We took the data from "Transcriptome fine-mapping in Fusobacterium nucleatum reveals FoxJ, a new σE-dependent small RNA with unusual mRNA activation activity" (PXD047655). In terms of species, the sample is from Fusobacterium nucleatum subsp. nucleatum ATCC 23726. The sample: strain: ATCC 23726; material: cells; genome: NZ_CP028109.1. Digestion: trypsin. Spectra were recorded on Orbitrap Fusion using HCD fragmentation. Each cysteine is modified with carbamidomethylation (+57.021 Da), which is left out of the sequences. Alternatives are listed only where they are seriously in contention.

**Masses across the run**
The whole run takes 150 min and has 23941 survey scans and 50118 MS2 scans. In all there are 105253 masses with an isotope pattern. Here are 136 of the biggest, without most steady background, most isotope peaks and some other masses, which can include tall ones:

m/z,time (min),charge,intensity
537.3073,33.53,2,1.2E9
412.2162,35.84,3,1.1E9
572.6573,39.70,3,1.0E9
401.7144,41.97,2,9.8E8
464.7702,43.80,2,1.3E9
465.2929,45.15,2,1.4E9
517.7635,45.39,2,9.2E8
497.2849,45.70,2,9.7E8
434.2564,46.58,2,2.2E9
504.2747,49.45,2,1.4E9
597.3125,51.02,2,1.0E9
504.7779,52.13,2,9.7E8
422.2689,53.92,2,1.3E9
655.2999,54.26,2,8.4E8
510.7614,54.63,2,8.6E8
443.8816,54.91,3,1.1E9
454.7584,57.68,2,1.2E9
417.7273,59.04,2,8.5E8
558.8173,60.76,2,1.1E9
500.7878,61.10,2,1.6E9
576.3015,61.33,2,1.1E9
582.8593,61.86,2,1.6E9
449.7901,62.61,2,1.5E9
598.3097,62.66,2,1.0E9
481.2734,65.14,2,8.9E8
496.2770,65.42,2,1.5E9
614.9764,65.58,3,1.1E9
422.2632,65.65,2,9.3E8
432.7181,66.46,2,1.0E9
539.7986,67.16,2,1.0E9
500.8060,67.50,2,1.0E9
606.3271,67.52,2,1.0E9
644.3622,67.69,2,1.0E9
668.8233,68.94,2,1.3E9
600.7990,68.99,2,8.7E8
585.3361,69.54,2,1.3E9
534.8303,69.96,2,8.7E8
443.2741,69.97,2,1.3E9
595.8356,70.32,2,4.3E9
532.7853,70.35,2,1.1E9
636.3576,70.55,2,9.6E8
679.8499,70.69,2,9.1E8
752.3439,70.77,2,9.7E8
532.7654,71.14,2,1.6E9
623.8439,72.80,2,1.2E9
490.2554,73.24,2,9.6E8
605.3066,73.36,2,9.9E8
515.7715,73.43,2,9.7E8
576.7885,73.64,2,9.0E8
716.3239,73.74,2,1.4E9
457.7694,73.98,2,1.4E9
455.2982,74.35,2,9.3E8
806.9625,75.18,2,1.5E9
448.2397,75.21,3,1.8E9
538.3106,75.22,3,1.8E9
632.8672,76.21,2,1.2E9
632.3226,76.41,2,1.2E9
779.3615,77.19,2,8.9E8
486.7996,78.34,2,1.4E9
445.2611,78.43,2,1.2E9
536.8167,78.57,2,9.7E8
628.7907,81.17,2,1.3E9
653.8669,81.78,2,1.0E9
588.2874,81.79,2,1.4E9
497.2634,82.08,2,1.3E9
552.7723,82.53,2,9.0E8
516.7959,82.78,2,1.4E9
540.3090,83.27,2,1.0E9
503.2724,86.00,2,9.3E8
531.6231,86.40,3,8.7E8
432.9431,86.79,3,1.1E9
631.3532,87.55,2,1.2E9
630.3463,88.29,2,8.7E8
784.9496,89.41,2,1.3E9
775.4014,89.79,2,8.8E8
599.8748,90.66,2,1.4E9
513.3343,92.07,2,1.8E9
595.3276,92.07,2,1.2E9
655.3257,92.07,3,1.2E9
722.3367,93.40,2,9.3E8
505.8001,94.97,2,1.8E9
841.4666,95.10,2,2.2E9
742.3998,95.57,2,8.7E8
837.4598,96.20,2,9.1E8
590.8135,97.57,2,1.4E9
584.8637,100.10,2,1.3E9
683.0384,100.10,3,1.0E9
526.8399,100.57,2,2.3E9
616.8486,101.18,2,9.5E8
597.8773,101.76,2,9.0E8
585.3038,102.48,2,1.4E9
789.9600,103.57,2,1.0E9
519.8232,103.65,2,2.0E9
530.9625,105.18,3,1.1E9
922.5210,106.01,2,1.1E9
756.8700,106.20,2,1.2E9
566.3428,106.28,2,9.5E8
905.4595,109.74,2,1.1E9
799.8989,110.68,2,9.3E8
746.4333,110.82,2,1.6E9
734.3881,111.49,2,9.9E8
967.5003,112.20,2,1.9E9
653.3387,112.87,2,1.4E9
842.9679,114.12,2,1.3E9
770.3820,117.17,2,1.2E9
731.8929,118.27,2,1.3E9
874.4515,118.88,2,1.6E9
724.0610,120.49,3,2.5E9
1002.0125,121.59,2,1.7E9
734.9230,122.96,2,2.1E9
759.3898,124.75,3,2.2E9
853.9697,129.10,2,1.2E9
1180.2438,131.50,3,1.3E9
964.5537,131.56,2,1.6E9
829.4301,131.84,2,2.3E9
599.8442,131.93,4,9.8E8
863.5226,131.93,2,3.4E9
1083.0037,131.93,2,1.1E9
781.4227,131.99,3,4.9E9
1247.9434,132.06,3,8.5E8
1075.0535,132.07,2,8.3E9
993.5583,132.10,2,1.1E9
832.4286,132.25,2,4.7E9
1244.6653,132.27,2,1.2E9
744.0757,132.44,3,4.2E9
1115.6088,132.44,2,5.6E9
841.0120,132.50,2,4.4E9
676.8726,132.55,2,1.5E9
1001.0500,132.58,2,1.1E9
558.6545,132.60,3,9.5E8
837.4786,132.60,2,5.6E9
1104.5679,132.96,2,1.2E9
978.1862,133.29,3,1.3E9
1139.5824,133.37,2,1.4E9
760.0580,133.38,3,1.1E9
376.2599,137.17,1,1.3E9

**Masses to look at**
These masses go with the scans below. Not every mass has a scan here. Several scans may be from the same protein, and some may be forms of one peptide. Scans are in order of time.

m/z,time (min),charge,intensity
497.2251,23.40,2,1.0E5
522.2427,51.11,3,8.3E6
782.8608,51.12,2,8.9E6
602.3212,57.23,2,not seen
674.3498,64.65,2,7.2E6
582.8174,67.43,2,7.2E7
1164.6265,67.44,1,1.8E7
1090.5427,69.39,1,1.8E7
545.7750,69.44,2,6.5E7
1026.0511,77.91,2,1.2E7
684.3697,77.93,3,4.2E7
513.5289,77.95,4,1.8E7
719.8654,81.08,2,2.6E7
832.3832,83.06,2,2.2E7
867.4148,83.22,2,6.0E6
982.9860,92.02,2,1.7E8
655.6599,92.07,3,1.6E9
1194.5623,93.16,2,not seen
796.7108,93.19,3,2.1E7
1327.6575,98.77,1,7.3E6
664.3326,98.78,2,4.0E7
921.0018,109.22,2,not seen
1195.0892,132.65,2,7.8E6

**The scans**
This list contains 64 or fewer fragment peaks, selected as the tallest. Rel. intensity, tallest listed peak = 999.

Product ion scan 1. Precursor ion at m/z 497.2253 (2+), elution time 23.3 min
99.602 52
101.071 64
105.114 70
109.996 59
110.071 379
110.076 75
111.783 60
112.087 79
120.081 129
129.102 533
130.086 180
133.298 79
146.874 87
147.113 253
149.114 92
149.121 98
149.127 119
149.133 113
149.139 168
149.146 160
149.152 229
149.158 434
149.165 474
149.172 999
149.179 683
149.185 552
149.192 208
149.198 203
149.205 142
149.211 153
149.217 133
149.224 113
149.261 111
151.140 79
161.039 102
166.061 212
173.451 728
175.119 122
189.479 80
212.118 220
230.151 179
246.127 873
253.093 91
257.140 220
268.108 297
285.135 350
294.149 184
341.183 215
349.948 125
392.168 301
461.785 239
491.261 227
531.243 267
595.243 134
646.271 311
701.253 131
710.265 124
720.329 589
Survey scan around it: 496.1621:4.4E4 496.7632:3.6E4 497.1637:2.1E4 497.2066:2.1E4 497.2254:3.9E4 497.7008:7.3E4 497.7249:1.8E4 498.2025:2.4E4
Fragment annotation: 246.127 (y4++), 720.329 (y6+), 491.261 (y4+), 701.253 (b6-NH3+), 175.119 (y1+), 112.087 (imm(R-NH3)), 101.071 (imm(Q))
Best match: CINDQSTR [more likely than not]
From: ABC transporter, substrate-binding protein, family 5 (HMPREF0397_1636, D5REK1), if the peptide is right

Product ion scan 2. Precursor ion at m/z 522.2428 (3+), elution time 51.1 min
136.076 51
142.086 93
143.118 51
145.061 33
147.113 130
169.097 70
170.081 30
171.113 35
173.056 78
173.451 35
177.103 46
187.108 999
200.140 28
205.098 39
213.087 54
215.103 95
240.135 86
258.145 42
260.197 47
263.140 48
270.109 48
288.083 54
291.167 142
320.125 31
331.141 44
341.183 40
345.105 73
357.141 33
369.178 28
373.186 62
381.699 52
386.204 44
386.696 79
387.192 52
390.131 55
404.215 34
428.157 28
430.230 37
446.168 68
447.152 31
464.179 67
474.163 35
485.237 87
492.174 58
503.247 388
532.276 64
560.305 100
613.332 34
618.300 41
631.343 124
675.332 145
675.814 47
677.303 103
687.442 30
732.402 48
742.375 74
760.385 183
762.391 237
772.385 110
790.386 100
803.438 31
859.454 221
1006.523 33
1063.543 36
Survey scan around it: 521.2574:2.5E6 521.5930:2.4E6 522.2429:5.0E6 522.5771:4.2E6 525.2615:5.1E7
Fragment annotation: 187.108 (a2+), 503.247 (y5+), 859.454 (y8+), 760.385 (y7+), 291.167 (y3+), 147.113 (y1+), 631.343 (y6+), 215.103 (b2+), 485.237 (y5-H2O+), 240.135 (EK-H2O internal), 173.056 (DG internal), 742.375 (y7-H2O+), 345.105 (DGDG internal), 532.276 (y10++), 288.083 (DGD internal), 213.087 (PD internal), 270.109 (PDG internal), 675.814 (y13++), 177.103 (GF-CO internal), 258.145 (EK internal), 618.300 (y12++), 341.183 (KPD internal), 205.098 (GF internal), 430.230 (y8++), 1063.543 (y10+), 613.332 (y6-H2O+), 1006.523 (y9+), 357.141 (PDGS internal), 145.061 (GS internal), 320.125 (DGF internal)
Best match: DVDGDGFVEKPDGSK [almost certain]
From: ABC transporter, substrate-binding protein, family 5 (HMPREF0397_1636, D5REK1)
Likely also present: GNYREGLPDGVQEK (3+), giving 404.215 (y3+), 560.305 (y5+), 675.332 (y6+), 677.303 (b6+), 772.385 (y7+), 790.386 (b7+)

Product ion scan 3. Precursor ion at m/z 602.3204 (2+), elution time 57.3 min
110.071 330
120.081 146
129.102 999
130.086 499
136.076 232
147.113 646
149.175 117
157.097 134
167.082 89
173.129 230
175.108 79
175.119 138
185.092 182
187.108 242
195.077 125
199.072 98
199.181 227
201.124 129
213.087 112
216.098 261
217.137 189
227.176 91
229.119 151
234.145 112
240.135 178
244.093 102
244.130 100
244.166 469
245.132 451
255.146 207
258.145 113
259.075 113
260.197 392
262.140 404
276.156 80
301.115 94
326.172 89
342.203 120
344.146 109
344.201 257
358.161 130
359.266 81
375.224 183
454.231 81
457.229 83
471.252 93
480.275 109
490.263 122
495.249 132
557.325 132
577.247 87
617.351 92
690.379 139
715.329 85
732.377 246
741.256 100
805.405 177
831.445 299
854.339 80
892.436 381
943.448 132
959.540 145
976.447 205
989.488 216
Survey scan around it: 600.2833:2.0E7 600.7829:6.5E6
Fragment annotation: 129.102 (y1-H2O+), 147.113 (y1+), 130.086 (y1-NH3+), 262.140 (y2+), 831.445 (y7+), 216.098 (a2+), 732.377 (y6+), 375.224 (y3+), 959.540 (y8+), 358.161 (DEL internal), 342.203 (LLD internal), 344.146 (VDE internal), 480.275 (y8++), 244.093 (b2+), 244.130 (y2-H2O+), 471.252 (b4+), 617.351 (y5+), 715.329 (b6+), 457.229 (VDEL internal), 454.231 (b4-NH3+)
Best match: NEKVDELLDK as its M+1 isotope [almost certain]
From: ABC transporter, substrate-binding protein, family 5 (HMPREF0397_1636, D5REK1)

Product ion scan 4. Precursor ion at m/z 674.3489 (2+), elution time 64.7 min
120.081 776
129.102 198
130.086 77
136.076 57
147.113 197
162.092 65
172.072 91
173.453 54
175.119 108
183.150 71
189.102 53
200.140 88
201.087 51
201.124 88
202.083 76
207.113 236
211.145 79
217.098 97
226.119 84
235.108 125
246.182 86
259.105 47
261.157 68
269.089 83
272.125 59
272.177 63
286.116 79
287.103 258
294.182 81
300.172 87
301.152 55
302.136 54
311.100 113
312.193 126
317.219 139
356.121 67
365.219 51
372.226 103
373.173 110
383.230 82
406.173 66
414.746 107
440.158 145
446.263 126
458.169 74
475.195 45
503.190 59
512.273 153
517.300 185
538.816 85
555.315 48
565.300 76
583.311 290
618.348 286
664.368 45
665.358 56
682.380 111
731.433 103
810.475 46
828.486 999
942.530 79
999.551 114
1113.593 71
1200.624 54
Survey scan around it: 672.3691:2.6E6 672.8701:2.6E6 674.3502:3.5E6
Fragment annotation: 828.486 (y8+), 120.081 (imm(F)), 583.311 (PLTAEA internal), 618.348 (y6+), 207.113 (a2+), 129.102 (y1-H2O+), 147.113 (y1+), 517.300 (y5+), 512.273 (PLTAE internal), 317.219 (y3+), 312.193 (PLT internal), 446.263 (y4+), 235.108 (b2+), 999.551 (y10+), 373.173 (TAEA internal), 414.746 (y8++), 731.433 (y7+), 217.098 (b2-H2O+), 172.072 (NG internal), 246.182 (y2+), 383.230 (PLTA internal), 294.182 (PLT-H2O internal), 211.145 (PL internal), 286.116 (NGN internal), 942.530 (y9+), 130.086 (y1-NH3+), 202.083 (SN internal), 183.150 (PL-CO internal), 1113.593 (y11+), 406.173 (b4+), 272.125 (AEA internal), 503.190 (b5-NH3+), 1200.624 (y12+), 302.136 (TAE internal), 201.087 (AE internal), 259.105 (SNG internal), 810.475 (y8-H2O+)
Best match: FSNGNPLTAEAVK [almost certain]
From: ABC transporter, substrate-binding protein, family 5 (HMPREF0397_1636, D5REK1)

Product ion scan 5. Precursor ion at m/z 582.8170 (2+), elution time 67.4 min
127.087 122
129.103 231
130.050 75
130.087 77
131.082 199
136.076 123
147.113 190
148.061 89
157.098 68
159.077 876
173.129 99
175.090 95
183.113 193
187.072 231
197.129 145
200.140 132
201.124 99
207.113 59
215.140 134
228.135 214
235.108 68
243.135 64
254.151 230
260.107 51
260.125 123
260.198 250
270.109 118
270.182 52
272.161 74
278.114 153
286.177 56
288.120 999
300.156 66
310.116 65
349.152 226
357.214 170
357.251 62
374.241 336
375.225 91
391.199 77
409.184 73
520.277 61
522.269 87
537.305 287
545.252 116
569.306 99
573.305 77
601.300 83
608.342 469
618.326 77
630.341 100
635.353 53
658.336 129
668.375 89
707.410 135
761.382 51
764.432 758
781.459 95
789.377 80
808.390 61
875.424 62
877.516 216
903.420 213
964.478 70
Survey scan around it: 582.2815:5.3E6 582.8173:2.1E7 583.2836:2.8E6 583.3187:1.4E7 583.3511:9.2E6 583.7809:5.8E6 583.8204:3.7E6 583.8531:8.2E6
Fragment annotation: 288.120 (b3+), 159.077 (b2+), 764.432 (y7+), 608.342 (y5+), 374.241 (y3+), 537.305 (y4+), 260.198 (y2+), 129.103 (y1-H2O+), 187.072 (GE internal), 349.152 (AYN internal), 877.516 (y8+), 228.135 (NL internal), 131.082 (a2+), 147.113 (y1+), 357.214 (y3-NH3+), 278.114 (YN internal), 707.410 (y6+), 215.140 (EI-CO internal), 200.140 (NL-CO internal), 136.076 (imm(Y)), 260.125 (a3+), 270.109 (b3-H2O+), 130.087 (y1-NH3+), 391.199 (YNL internal), 157.098 (GV internal), 235.108 (AY internal), 300.156 (GEI internal), 243.135 (EI internal), 520.277 (y4-NH3+), 207.113 (AY-CO internal), 270.182 (IGV internal)
Best match: TGEIGVAYNLK [almost certain]
From: ABC transporter, substrate-binding protein, family 5 (HMPREF0397_1636, D5REK1)

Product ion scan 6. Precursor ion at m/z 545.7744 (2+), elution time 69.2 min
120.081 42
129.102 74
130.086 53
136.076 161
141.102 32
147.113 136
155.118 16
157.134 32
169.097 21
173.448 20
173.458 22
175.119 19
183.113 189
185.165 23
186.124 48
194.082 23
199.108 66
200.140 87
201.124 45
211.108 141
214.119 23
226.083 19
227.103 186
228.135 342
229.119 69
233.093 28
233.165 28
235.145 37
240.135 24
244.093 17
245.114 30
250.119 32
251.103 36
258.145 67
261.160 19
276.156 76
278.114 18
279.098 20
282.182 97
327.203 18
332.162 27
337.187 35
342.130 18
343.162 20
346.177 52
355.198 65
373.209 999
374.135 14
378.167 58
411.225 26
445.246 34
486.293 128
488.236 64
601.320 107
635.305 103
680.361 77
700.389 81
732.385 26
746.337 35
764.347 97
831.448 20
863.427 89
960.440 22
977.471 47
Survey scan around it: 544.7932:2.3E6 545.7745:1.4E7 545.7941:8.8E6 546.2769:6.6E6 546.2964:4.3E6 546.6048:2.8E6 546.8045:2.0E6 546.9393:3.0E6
Fragment annotation: 373.209 (y3+), 228.135 (b2+), 227.103 (PE internal), 211.108 (b2-NH3+), 147.113 (y1+), 635.305 (y5+), 764.347 (y6+), 200.140 (a2+), 276.156 (y2+), 129.102 (y1-H2O+), 229.119 (VE internal), 258.145 (y2-H2O+), 199.108 (PE-CO internal), 355.198 (y3-H2O+), 488.236 (y4+), 130.086 (y1-NH3+), 186.124 (NV-CO internal), 201.124 (VE-CO internal), 120.081 (imm(F)), 746.337 (y6-H2O+), 214.119 (NV internal), 960.440 (y8-NH3+), 343.162 (NVE internal), 342.130 (DPE internal), 327.203 (b3+)
Best match: LNVEFDPEK [almost certain]
From: ABC transporter, substrate-binding protein, family 5 (HMPREF0397_1636, D5REK1)

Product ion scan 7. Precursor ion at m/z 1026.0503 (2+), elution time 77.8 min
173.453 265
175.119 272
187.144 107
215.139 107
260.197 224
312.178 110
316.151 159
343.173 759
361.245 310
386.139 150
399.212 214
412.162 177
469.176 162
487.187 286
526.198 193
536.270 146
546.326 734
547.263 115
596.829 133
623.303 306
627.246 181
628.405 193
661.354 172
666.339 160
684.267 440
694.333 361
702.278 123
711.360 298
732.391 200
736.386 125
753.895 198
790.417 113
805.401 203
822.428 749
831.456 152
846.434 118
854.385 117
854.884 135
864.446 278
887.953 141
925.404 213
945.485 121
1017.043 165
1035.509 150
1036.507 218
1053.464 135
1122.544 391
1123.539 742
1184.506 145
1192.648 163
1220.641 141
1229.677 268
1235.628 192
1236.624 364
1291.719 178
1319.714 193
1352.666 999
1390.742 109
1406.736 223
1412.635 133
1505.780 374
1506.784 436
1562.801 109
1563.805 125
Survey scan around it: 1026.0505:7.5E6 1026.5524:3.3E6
Fragment annotation: 343.173 (b3+), 822.428 (b7+), 546.326 (y5+), 1506.784 (b14+ M+1), 1505.780 (b14+), 694.333 (b6+), 361.245 (y3+), 1229.677 (y12+), 260.197 (y2+), 805.401 (b7-NH3+), 732.391 (y7+), 1319.714 (b12+), 1291.719 (a12+), 661.354 (y6+), 1017.043 (parent-H2O++), 1192.648 (a11+), 666.339 (a6+), 831.456 (y8+), 1220.641 (b11+), 1563.805 (b15+ M+1), 547.263 (b5+), 1562.801 (b15+), 1390.742 (b13+)
Best match: RADGFFKPTSIVADGQTLK [almost certain]
From: ABC transporter, substrate-binding protein, family 5 (HMPREF0397_1636, D5REK1)

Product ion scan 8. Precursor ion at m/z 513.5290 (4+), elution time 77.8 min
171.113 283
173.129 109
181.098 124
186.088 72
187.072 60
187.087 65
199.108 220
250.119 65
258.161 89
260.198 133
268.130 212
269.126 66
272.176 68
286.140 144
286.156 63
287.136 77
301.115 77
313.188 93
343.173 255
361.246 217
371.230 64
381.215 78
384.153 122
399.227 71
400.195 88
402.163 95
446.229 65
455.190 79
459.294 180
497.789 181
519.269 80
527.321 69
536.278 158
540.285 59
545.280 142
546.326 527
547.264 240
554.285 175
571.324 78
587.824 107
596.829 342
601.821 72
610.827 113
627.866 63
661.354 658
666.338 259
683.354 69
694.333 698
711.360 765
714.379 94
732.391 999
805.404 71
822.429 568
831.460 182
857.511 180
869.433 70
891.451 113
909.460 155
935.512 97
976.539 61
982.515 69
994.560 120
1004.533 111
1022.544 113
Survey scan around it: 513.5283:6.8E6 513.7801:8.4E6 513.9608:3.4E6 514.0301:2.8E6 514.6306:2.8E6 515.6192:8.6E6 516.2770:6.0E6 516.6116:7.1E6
The same neutral mass as scan 7, at another charge and at about the same time. Shared peaks include scan 7's b6+, b7+, y2+, y3+, y5+, y6+, y7+ and y8+.
Fragment annotation: 732.391 (y7+), 694.333 (b6+), 661.354 (y6+), 822.429 (b7+), 546.326 (y5+), 171.113 (VA internal), 666.338 (a6+), 343.173 (b3+), 547.264 (b5+), 199.108 (PT internal), 361.246 (y3+), 268.130 (PTS-H2O internal), 831.460 (y8+), 554.285 (b10++), 286.140 (PTS internal), 545.280 (b10-H2O++), 260.198 (y2+), 181.098 (PT-H2O internal), 610.827 (b11++), 402.163 (DGQT internal), 714.379 (y7-H2O+), 400.195 (b4+), 519.269 (a5+), 287.136 (GQT internal), 301.115 (DGQ internal), 186.088 (GQ internal), 601.821 (b11-H2O++), 805.404 (b7-NH3+), 399.227 (PTSI internal), 269.126 (GQT-H2O internal), 371.230 (SIVA internal), 187.072 (AD internal)
Best match: RADGFFKPTSIVADGQTLK [almost certain]
From: ABC transporter, substrate-binding protein, family 5 (HMPREF0397_1636, D5REK1)

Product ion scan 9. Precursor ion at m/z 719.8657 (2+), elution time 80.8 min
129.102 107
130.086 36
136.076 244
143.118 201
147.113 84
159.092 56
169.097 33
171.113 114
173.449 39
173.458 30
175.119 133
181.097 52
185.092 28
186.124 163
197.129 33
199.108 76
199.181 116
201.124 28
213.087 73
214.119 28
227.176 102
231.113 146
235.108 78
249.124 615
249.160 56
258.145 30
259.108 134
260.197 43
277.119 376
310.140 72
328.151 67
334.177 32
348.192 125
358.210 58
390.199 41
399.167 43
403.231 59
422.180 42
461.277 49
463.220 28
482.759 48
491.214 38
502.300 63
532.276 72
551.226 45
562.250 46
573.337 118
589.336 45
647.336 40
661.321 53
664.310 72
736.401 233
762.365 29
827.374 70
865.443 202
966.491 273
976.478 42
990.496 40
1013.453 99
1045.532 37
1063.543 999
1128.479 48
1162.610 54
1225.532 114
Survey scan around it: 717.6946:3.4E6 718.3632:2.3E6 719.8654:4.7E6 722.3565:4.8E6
Fragment annotation: 1063.543 (y9+), 249.124 (a2+), 277.119 (b2+), 966.491 (y8+), 136.076 (imm(Y)), 736.401 (y6+), 865.443 (y7+), 143.118 (AV-CO internal), 259.108 (b2-H2O+), 175.119 (y1+), 348.192 (a3+), 573.337 (y5+), 171.113 (AV internal), 235.108 (YA internal), 199.108 (PT internal), 310.140 (PTE-H2O internal), 532.276 (y9++), 328.151 (PTE internal), 502.300 (y4+), 403.231 (y3+), 1162.610 (y10+), 661.321 (PTEYAV internal), 181.097 (PT-H2O internal), 562.250 (PTEYA internal), 491.214 (PTEY internal), 1045.532 (y9-H2O+), 197.129 (VP internal), 334.177 (YAV internal), 463.220 (EYAV internal)
Best match: EFVPTEYAVVER [almost certain]
From: ABC transporter, substrate-binding protein, family 5 (HMPREF0397_1636, D5REK1)

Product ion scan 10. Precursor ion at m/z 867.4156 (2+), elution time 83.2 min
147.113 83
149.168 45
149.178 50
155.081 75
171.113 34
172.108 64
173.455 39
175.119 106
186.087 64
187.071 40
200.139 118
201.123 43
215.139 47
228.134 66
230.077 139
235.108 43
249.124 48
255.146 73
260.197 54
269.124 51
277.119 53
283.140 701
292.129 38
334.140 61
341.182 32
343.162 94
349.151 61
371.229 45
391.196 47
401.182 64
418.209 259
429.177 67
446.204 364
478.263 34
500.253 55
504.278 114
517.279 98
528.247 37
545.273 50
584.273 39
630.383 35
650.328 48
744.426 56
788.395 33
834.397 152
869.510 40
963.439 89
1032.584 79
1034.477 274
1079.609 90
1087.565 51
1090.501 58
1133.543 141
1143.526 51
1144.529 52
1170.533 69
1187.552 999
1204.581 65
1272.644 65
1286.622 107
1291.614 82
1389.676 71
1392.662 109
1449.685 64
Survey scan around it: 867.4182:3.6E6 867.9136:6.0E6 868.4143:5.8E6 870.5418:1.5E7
Fragment annotation: 147.113 (y1+), 334.140 (b3+), 744.426 (y6+), 260.197 (y2+), 371.229 (y3-H2O+), 187.071 (b2+), 630.383 (y5+), 478.263 (y8-NH3++)
Best match: ADFEGQNDINIQELK [more likely than not]
From: a variant or close relative of ABC transporter, substrate-binding protein, family 5 (HMPREF0397_1636, D5REK1), if the peptide is right

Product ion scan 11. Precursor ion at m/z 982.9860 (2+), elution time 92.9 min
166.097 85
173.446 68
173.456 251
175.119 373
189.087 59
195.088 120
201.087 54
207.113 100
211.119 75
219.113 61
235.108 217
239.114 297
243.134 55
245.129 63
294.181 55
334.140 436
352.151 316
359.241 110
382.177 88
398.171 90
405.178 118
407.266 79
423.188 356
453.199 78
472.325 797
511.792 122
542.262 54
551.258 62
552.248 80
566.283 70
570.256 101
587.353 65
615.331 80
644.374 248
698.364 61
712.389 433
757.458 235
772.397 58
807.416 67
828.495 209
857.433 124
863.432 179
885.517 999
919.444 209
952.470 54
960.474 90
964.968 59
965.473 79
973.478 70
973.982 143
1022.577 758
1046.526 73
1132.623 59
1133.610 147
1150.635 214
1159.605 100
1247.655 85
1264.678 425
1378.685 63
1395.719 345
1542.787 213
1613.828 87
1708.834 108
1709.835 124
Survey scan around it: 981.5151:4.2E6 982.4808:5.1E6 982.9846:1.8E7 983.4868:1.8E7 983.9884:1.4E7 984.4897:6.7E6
Fragment annotation: 885.517 (y9+), 472.325 (y4+), 1022.577 (y10+), 334.140 (b3-H2O+), 1264.678 (y12+), 175.119 (y1+), 423.188 (b4+), 1395.719 (y13+), 352.151 (b3+), 644.374 (y6+), 757.458 (y7+), 235.108 (YA internal), 1150.635 (y11+), 1542.787 (y14+), 828.495 (y8+), 1133.610 (y11-NH3+), 973.982 (parent-H2O++), 511.792 (y10++), 195.088 (HG internal), 405.178 (b4-H2O+), 359.241 (y3+), 570.256 (b5+), 207.113 (YA-CO internal), 382.177 (YAF internal), 1613.828 (y15+), 1247.655 (y12-NH3+), 552.248 (b5-H2O+), 807.416 (y15++), 587.353 (y5+), 1378.685 (y13-NH3+), 219.113 (AF internal), 698.364 (y13++), 189.087 (b2+), 1132.623 (y11-H2O+), 542.262 (a5+)
Best match: STYAFMNQHGALGDLALR [almost certain]
From: ABC transporter, substrate-binding protein, family 5 (HMPREF0397_1636, D5REK1)

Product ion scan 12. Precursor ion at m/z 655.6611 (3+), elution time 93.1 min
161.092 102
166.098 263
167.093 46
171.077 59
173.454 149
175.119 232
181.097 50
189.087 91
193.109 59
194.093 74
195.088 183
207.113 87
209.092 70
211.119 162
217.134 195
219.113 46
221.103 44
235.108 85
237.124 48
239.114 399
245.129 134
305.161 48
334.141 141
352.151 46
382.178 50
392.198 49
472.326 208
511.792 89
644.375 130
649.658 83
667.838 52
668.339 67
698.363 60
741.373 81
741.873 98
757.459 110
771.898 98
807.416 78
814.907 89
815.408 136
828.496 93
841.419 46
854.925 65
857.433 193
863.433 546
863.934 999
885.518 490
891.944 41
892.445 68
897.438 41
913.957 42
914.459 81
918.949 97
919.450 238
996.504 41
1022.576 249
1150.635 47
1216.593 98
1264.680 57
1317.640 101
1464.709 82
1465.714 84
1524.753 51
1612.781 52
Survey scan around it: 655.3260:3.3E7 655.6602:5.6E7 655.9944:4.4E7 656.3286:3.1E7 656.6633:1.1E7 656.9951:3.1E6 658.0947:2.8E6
The same neutral mass as scan 11, at another charge and at about the same time. The peaks in common include that scan's y8+, y9+, y10+, y10++, y11+, y12+, y13++ and y15++.
Fragment annotation: 885.518 (y9+), 1022.576 (y10+), 175.119 (y1+), 472.326 (y4+), 334.141 (b3-H2O+), 644.375 (y6+), 757.459 (y7+), 161.092 (a2+), 771.898 (y14++), 828.496 (y8+), 189.087 (b2+), 511.792 (y10++), 649.658 (parent-H2O+++), 807.416 (y15++), 698.363 (y13++), 171.077 (b2-H2O+), 1264.680 (y12+), 382.178 (YAF internal), 1150.635 (y11+), 352.151 (b3+)
Best match: STYAFMNQHGALGDLALR [almost certain]
From: ABC transporter, substrate-binding protein, family 5 (HMPREF0397_1636, D5REK1)

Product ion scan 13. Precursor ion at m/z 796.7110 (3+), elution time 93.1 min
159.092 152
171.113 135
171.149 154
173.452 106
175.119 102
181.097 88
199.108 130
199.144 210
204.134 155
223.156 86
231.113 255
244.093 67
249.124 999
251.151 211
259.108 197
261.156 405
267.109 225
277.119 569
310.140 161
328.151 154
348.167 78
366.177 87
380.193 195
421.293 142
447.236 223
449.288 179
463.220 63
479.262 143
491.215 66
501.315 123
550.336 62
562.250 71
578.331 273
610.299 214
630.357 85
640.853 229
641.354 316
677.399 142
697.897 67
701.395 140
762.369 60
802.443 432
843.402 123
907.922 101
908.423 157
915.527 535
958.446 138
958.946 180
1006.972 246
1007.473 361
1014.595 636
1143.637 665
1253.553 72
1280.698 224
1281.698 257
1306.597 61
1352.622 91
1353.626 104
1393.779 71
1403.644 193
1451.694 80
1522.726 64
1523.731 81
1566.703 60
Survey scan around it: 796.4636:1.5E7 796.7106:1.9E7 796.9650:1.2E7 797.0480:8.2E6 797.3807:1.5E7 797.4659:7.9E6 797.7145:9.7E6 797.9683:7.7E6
Against scan 9, the neutral mass is about 949.39 Da heavier. Shared peaks include scan 9's b2+. Moved by the same mass, divided by the ion's charge: scan 9's y3+ to 1352.622 (y11+ here), y4+ to 1451.694 (y12+ here), y5+ to 1522.726 (y13+ here), y9++ to 1006.972 (y17++ here).
Fragment annotation: 249.124 (a2+), 277.119 (b2+), 261.156 (y3+), 1007.473 (y17++ M+1), 1006.972 (y17++), 447.236 (y4+), 610.299 (y5+), 259.108 (b2-H2O+), 958.946 (y16++ M+1), 310.140 (PTE-H2O internal), 908.423 (y15++ M+1), 204.134 (y2+), 328.151 (PTE internal), 159.092 (imm(W)), 958.446 (y16++), 843.402 (y14++), 1353.626 (y11+ M+1), 907.922 (y15++), 1352.622 (y11+), 1523.731 (y13+ M+1), 1451.694 (y12+), 1253.553 (y10+), 562.250 (PTEYA internal), 491.215 (PTEY internal), 1522.726 (y13+), 463.220 (EYAV internal)
Best match: EFVPTEYAVVERNEDYWGGK [almost certain]
From: ABC transporter, substrate-binding protein, family 5 (HMPREF0397_1636, D5REK1)

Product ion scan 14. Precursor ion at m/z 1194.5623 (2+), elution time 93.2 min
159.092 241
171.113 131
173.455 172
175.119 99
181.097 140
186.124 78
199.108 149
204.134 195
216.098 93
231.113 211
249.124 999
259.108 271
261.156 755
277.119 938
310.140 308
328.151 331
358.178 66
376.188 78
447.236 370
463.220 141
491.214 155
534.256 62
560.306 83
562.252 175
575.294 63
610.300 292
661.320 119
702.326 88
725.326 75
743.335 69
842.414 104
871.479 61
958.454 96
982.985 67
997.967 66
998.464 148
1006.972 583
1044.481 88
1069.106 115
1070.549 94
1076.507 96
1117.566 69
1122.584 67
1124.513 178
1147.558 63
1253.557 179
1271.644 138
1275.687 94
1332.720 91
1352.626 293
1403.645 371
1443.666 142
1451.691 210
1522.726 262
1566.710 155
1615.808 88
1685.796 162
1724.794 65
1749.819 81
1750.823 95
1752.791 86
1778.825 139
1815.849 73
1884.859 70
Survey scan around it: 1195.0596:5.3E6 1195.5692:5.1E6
Same neutral mass as scan 13, at another charge and at about the same time. Recurring here: scan 13's y4+, y5+, y10+, y11+, y12+, y13+, y16++ and y17++.
Fragment annotation: 249.124 (a2+), 277.119 (b2+), 261.156 (y3+), 1006.972 (y17++), 447.236 (y4+), 328.151 (PTE internal), 310.140 (PTE-H2O internal), 1352.626 (y11+), 610.300 (y5+), 259.108 (b2-H2O+), 1522.726 (y13+), 159.092 (imm(W)), 1451.691 (y12+), 204.134 (y2+), 1253.557 (y10+), 1124.513 (y9+), 562.252 (PTEYA internal), 1685.796 (y14+), 491.214 (PTEY internal), 199.108 (PT internal), 998.464 (y17-NH3++), 463.220 (EYAV internal), 181.097 (PT-H2O internal), 1778.825 (b15+), 171.113 (AV internal), 661.320 (PTEYAV internal), 958.454 (y16++), 1750.823 (a15+), 186.124 (y2-H2O+), 376.188 (b3+), 725.326 (y6+), 1117.566 (b10-H2O+), 358.178 (b3-H2O+), 997.967 (y17-H2O++)
Best match: EFVPTEYAVVERNEDYWGGK [almost certain]
From: ABC transporter, substrate-binding protein, family 5 (HMPREF0397_1636, D5REK1)

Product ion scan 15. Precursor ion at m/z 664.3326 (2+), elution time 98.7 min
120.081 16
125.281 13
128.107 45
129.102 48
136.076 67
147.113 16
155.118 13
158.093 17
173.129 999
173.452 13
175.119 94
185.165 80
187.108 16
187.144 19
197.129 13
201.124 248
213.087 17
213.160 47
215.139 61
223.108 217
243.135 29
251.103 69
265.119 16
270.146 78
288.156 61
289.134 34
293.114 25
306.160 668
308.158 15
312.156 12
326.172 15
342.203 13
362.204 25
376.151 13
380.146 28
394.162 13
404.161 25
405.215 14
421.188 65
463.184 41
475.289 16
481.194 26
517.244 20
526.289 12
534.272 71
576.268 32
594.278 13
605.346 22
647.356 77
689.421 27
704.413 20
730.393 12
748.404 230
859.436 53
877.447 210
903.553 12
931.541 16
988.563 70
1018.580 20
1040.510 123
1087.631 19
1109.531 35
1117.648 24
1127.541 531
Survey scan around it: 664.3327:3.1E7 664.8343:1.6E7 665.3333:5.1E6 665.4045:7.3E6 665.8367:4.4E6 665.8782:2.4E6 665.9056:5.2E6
Fragment annotation: 173.129 (a2+), 306.160 (y2+), 1127.541 (y9+), 201.124 (b2+), 748.404 (y6+), 223.108 (SY-CO internal), 877.447 (y7+), 1040.510 (y8+), 175.119 (y1+), 270.146 (b3-H2O+), 647.356 (y5+), 534.272 (y4+), 251.103 (SY internal), 136.076 (imm(Y)), 421.188 (y3+), 215.139 (TL internal), 288.156 (b3+), 859.436 (y7-H2O+), 1109.531 (y9-H2O+), 289.134 (y2-NH3+), 380.146 (SYE internal), 481.194 (SYET internal), 293.114 (YE internal), 404.161 (y3-NH3+), 517.244 (y4-NH3+), 187.144 (TL-CO internal), 158.093 (y1-NH3+), 265.119 (YE-CO internal), 187.108 (VS internal), 376.151 (YET-H2O internal), 342.203 (LLD internal), 394.162 (YET internal), 197.129 (TL-H2O internal), 730.393 (y6-H2O+)
Best match: TVSYETLLDMR [almost certain]
From: ABC transporter, substrate-binding protein, family 5 (HMPREF0397_1636, D5REK1)

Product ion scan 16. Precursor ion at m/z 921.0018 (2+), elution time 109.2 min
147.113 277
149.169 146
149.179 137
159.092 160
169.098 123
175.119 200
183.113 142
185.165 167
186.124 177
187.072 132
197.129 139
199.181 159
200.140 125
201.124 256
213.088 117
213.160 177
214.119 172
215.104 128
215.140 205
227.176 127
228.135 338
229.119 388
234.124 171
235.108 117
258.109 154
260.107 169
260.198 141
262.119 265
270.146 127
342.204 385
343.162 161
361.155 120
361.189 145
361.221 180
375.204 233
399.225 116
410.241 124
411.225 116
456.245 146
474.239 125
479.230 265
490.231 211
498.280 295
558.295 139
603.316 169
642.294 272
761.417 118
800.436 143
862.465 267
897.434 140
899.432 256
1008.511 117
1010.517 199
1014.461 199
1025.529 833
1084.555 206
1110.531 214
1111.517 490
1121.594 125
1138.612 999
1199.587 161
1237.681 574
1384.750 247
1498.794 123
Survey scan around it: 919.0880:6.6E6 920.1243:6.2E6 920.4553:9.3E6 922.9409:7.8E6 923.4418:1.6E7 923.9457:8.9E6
Fragment annotation: 1138.612 (y9+), 1025.529 (y8+), 1237.681 (y10+), 229.119 (b2+), 342.204 (b3+), 147.113 (y1+), 862.465 (y7+), 201.124 (a2+), 1384.750 (y11+), 375.204 (LNF internal), 490.231 (DLNF internal), 603.316 (b5+), 343.162 (DLN internal), 456.245 (b4+), 361.189 (NFV internal), 260.198 (y2+), 1121.594 (y9-NH3+), 1498.794 (y12+), 761.417 (y6+), 1008.511 (y8-NH3+)
Best match: LDLNFVIYTSREELK as its M+1 isotope [almost certain]
From: ABC transporter, substrate-binding protein, family 5 (HMPREF0397_1636, D5REK1)

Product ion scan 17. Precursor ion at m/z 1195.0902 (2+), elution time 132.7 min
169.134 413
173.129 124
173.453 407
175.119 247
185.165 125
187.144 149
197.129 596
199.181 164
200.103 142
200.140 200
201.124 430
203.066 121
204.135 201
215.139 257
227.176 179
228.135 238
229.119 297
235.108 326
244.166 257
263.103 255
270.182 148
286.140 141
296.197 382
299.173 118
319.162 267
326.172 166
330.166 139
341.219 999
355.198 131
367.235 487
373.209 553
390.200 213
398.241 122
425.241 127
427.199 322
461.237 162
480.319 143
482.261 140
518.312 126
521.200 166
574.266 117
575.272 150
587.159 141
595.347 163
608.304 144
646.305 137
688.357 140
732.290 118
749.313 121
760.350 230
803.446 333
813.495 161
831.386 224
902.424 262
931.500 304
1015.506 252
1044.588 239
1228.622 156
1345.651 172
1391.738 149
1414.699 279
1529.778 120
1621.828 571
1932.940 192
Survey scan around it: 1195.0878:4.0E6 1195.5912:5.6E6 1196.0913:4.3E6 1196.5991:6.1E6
Fragment annotation: 373.209 (y3+), 1414.699 (y13+), 902.424 (y9+), 1015.506 (y10+), 760.350 (y7+), 831.386 (y8+), 521.200 (b5+), 1228.622 (y12+), 646.305 (y6+), 355.198 (y3-H2O+), 203.066 (b2+), 749.313 (b7+), 732.290 (b7-NH3+)
Best match: DSGNFDLLIWNVLAANTGDPEK [almost certain]
From: ABC transporter, substrate-binding protein, family 5 (HMPREF0397_1636, D5REK1)

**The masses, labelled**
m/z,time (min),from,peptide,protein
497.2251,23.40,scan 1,CINDQSTR (uncertain),"ABC transporter, substrate-binding protein, family 5 (D5REK1), if the peptide is right"
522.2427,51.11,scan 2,DVDGDGFVEKPDGSK,"ABC transporter, substrate-binding protein, family 5 (D5REK1)"
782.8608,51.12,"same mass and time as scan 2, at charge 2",DVDGDGFVEKPDGSK,"ABC transporter, substrate-binding protein, family 5 (D5REK1)"
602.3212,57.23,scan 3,NEKVDELLDK as its M+1 isotope,"ABC transporter, substrate-binding protein, family 5 (D5REK1)"
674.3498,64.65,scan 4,FSNGNPLTAEAVK,"ABC transporter, substrate-binding protein, family 5 (D5REK1)"
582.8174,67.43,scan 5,TGEIGVAYNLK,"ABC transporter, substrate-binding protein, family 5 (D5REK1)"
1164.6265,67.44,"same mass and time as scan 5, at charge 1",TGEIGVAYNLK,"ABC transporter, substrate-binding protein, family 5 (D5REK1)"
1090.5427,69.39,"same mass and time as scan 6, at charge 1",LNVEFDPEK,"ABC transporter, substrate-binding protein, family 5 (D5REK1)"
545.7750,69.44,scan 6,LNVEFDPEK,"ABC transporter, substrate-binding protein, family 5 (D5REK1)"
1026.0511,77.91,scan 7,RADGFFKPTSIVADGQTLK,"ABC transporter, substrate-binding protein, family 5 (D5REK1)"
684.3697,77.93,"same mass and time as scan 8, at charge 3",RADGFFKPTSIVADGQTLK,"ABC transporter, substrate-binding protein, family 5 (D5REK1)"
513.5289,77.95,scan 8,RADGFFKPTSIVADGQTLK,"ABC transporter, substrate-binding protein, family 5 (D5REK1)"
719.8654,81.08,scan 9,EFVPTEYAVVER,"ABC transporter, substrate-binding protein, family 5 (D5REK1)"
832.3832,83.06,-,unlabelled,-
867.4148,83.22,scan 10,ADFEGQNDINIQELK (uncertain),"a variant or close relative of ABC transporter, substrate-binding protein, family 5 (D5REK1), if the peptide is right"
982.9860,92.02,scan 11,STYAFMNQHGALGDLALR,"ABC transporter, substrate-binding protein, family 5 (D5REK1)"
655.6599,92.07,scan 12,STYAFMNQHGALGDLALR,"ABC transporter, substrate-binding protein, family 5 (D5REK1)"
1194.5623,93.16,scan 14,EFVPTEYAVVERNEDYWGGK,"ABC transporter, substrate-binding protein, family 5 (D5REK1)"
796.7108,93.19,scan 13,EFVPTEYAVVERNEDYWGGK,"ABC transporter, substrate-binding protein, family 5 (D5REK1)"
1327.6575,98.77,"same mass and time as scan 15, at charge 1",TVSYETLLDMR,"ABC transporter, substrate-binding protein, family 5 (D5REK1)"
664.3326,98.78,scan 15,TVSYETLLDMR,"ABC transporter, substrate-binding protein, family 5 (D5REK1)"
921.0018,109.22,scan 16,LDLNFVIYTSREELK as its M+1 isotope,"ABC transporter, substrate-binding protein, family 5 (D5REK1)"
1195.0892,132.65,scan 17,DSGNFDLLIWNVLAANTGDPEK,"ABC transporter, substrate-binding protein, family 5 (D5REK1)"

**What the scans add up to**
- Scans 2, 3, 4, 5, 6, 7, 8, 9, 11, 12, 13, 14, 15, 16 and 17: 12 peptides of ABC transporter, substrate-binding protein, family 5 (HMPREF0397_1636, D5REK1). These scans cover residues 111-123, 135-153, 199-218, 241-251, 274-291, 352-381, 402-434 and 453-471 of its 526 residues. Scans 1 and 10 may belong here too.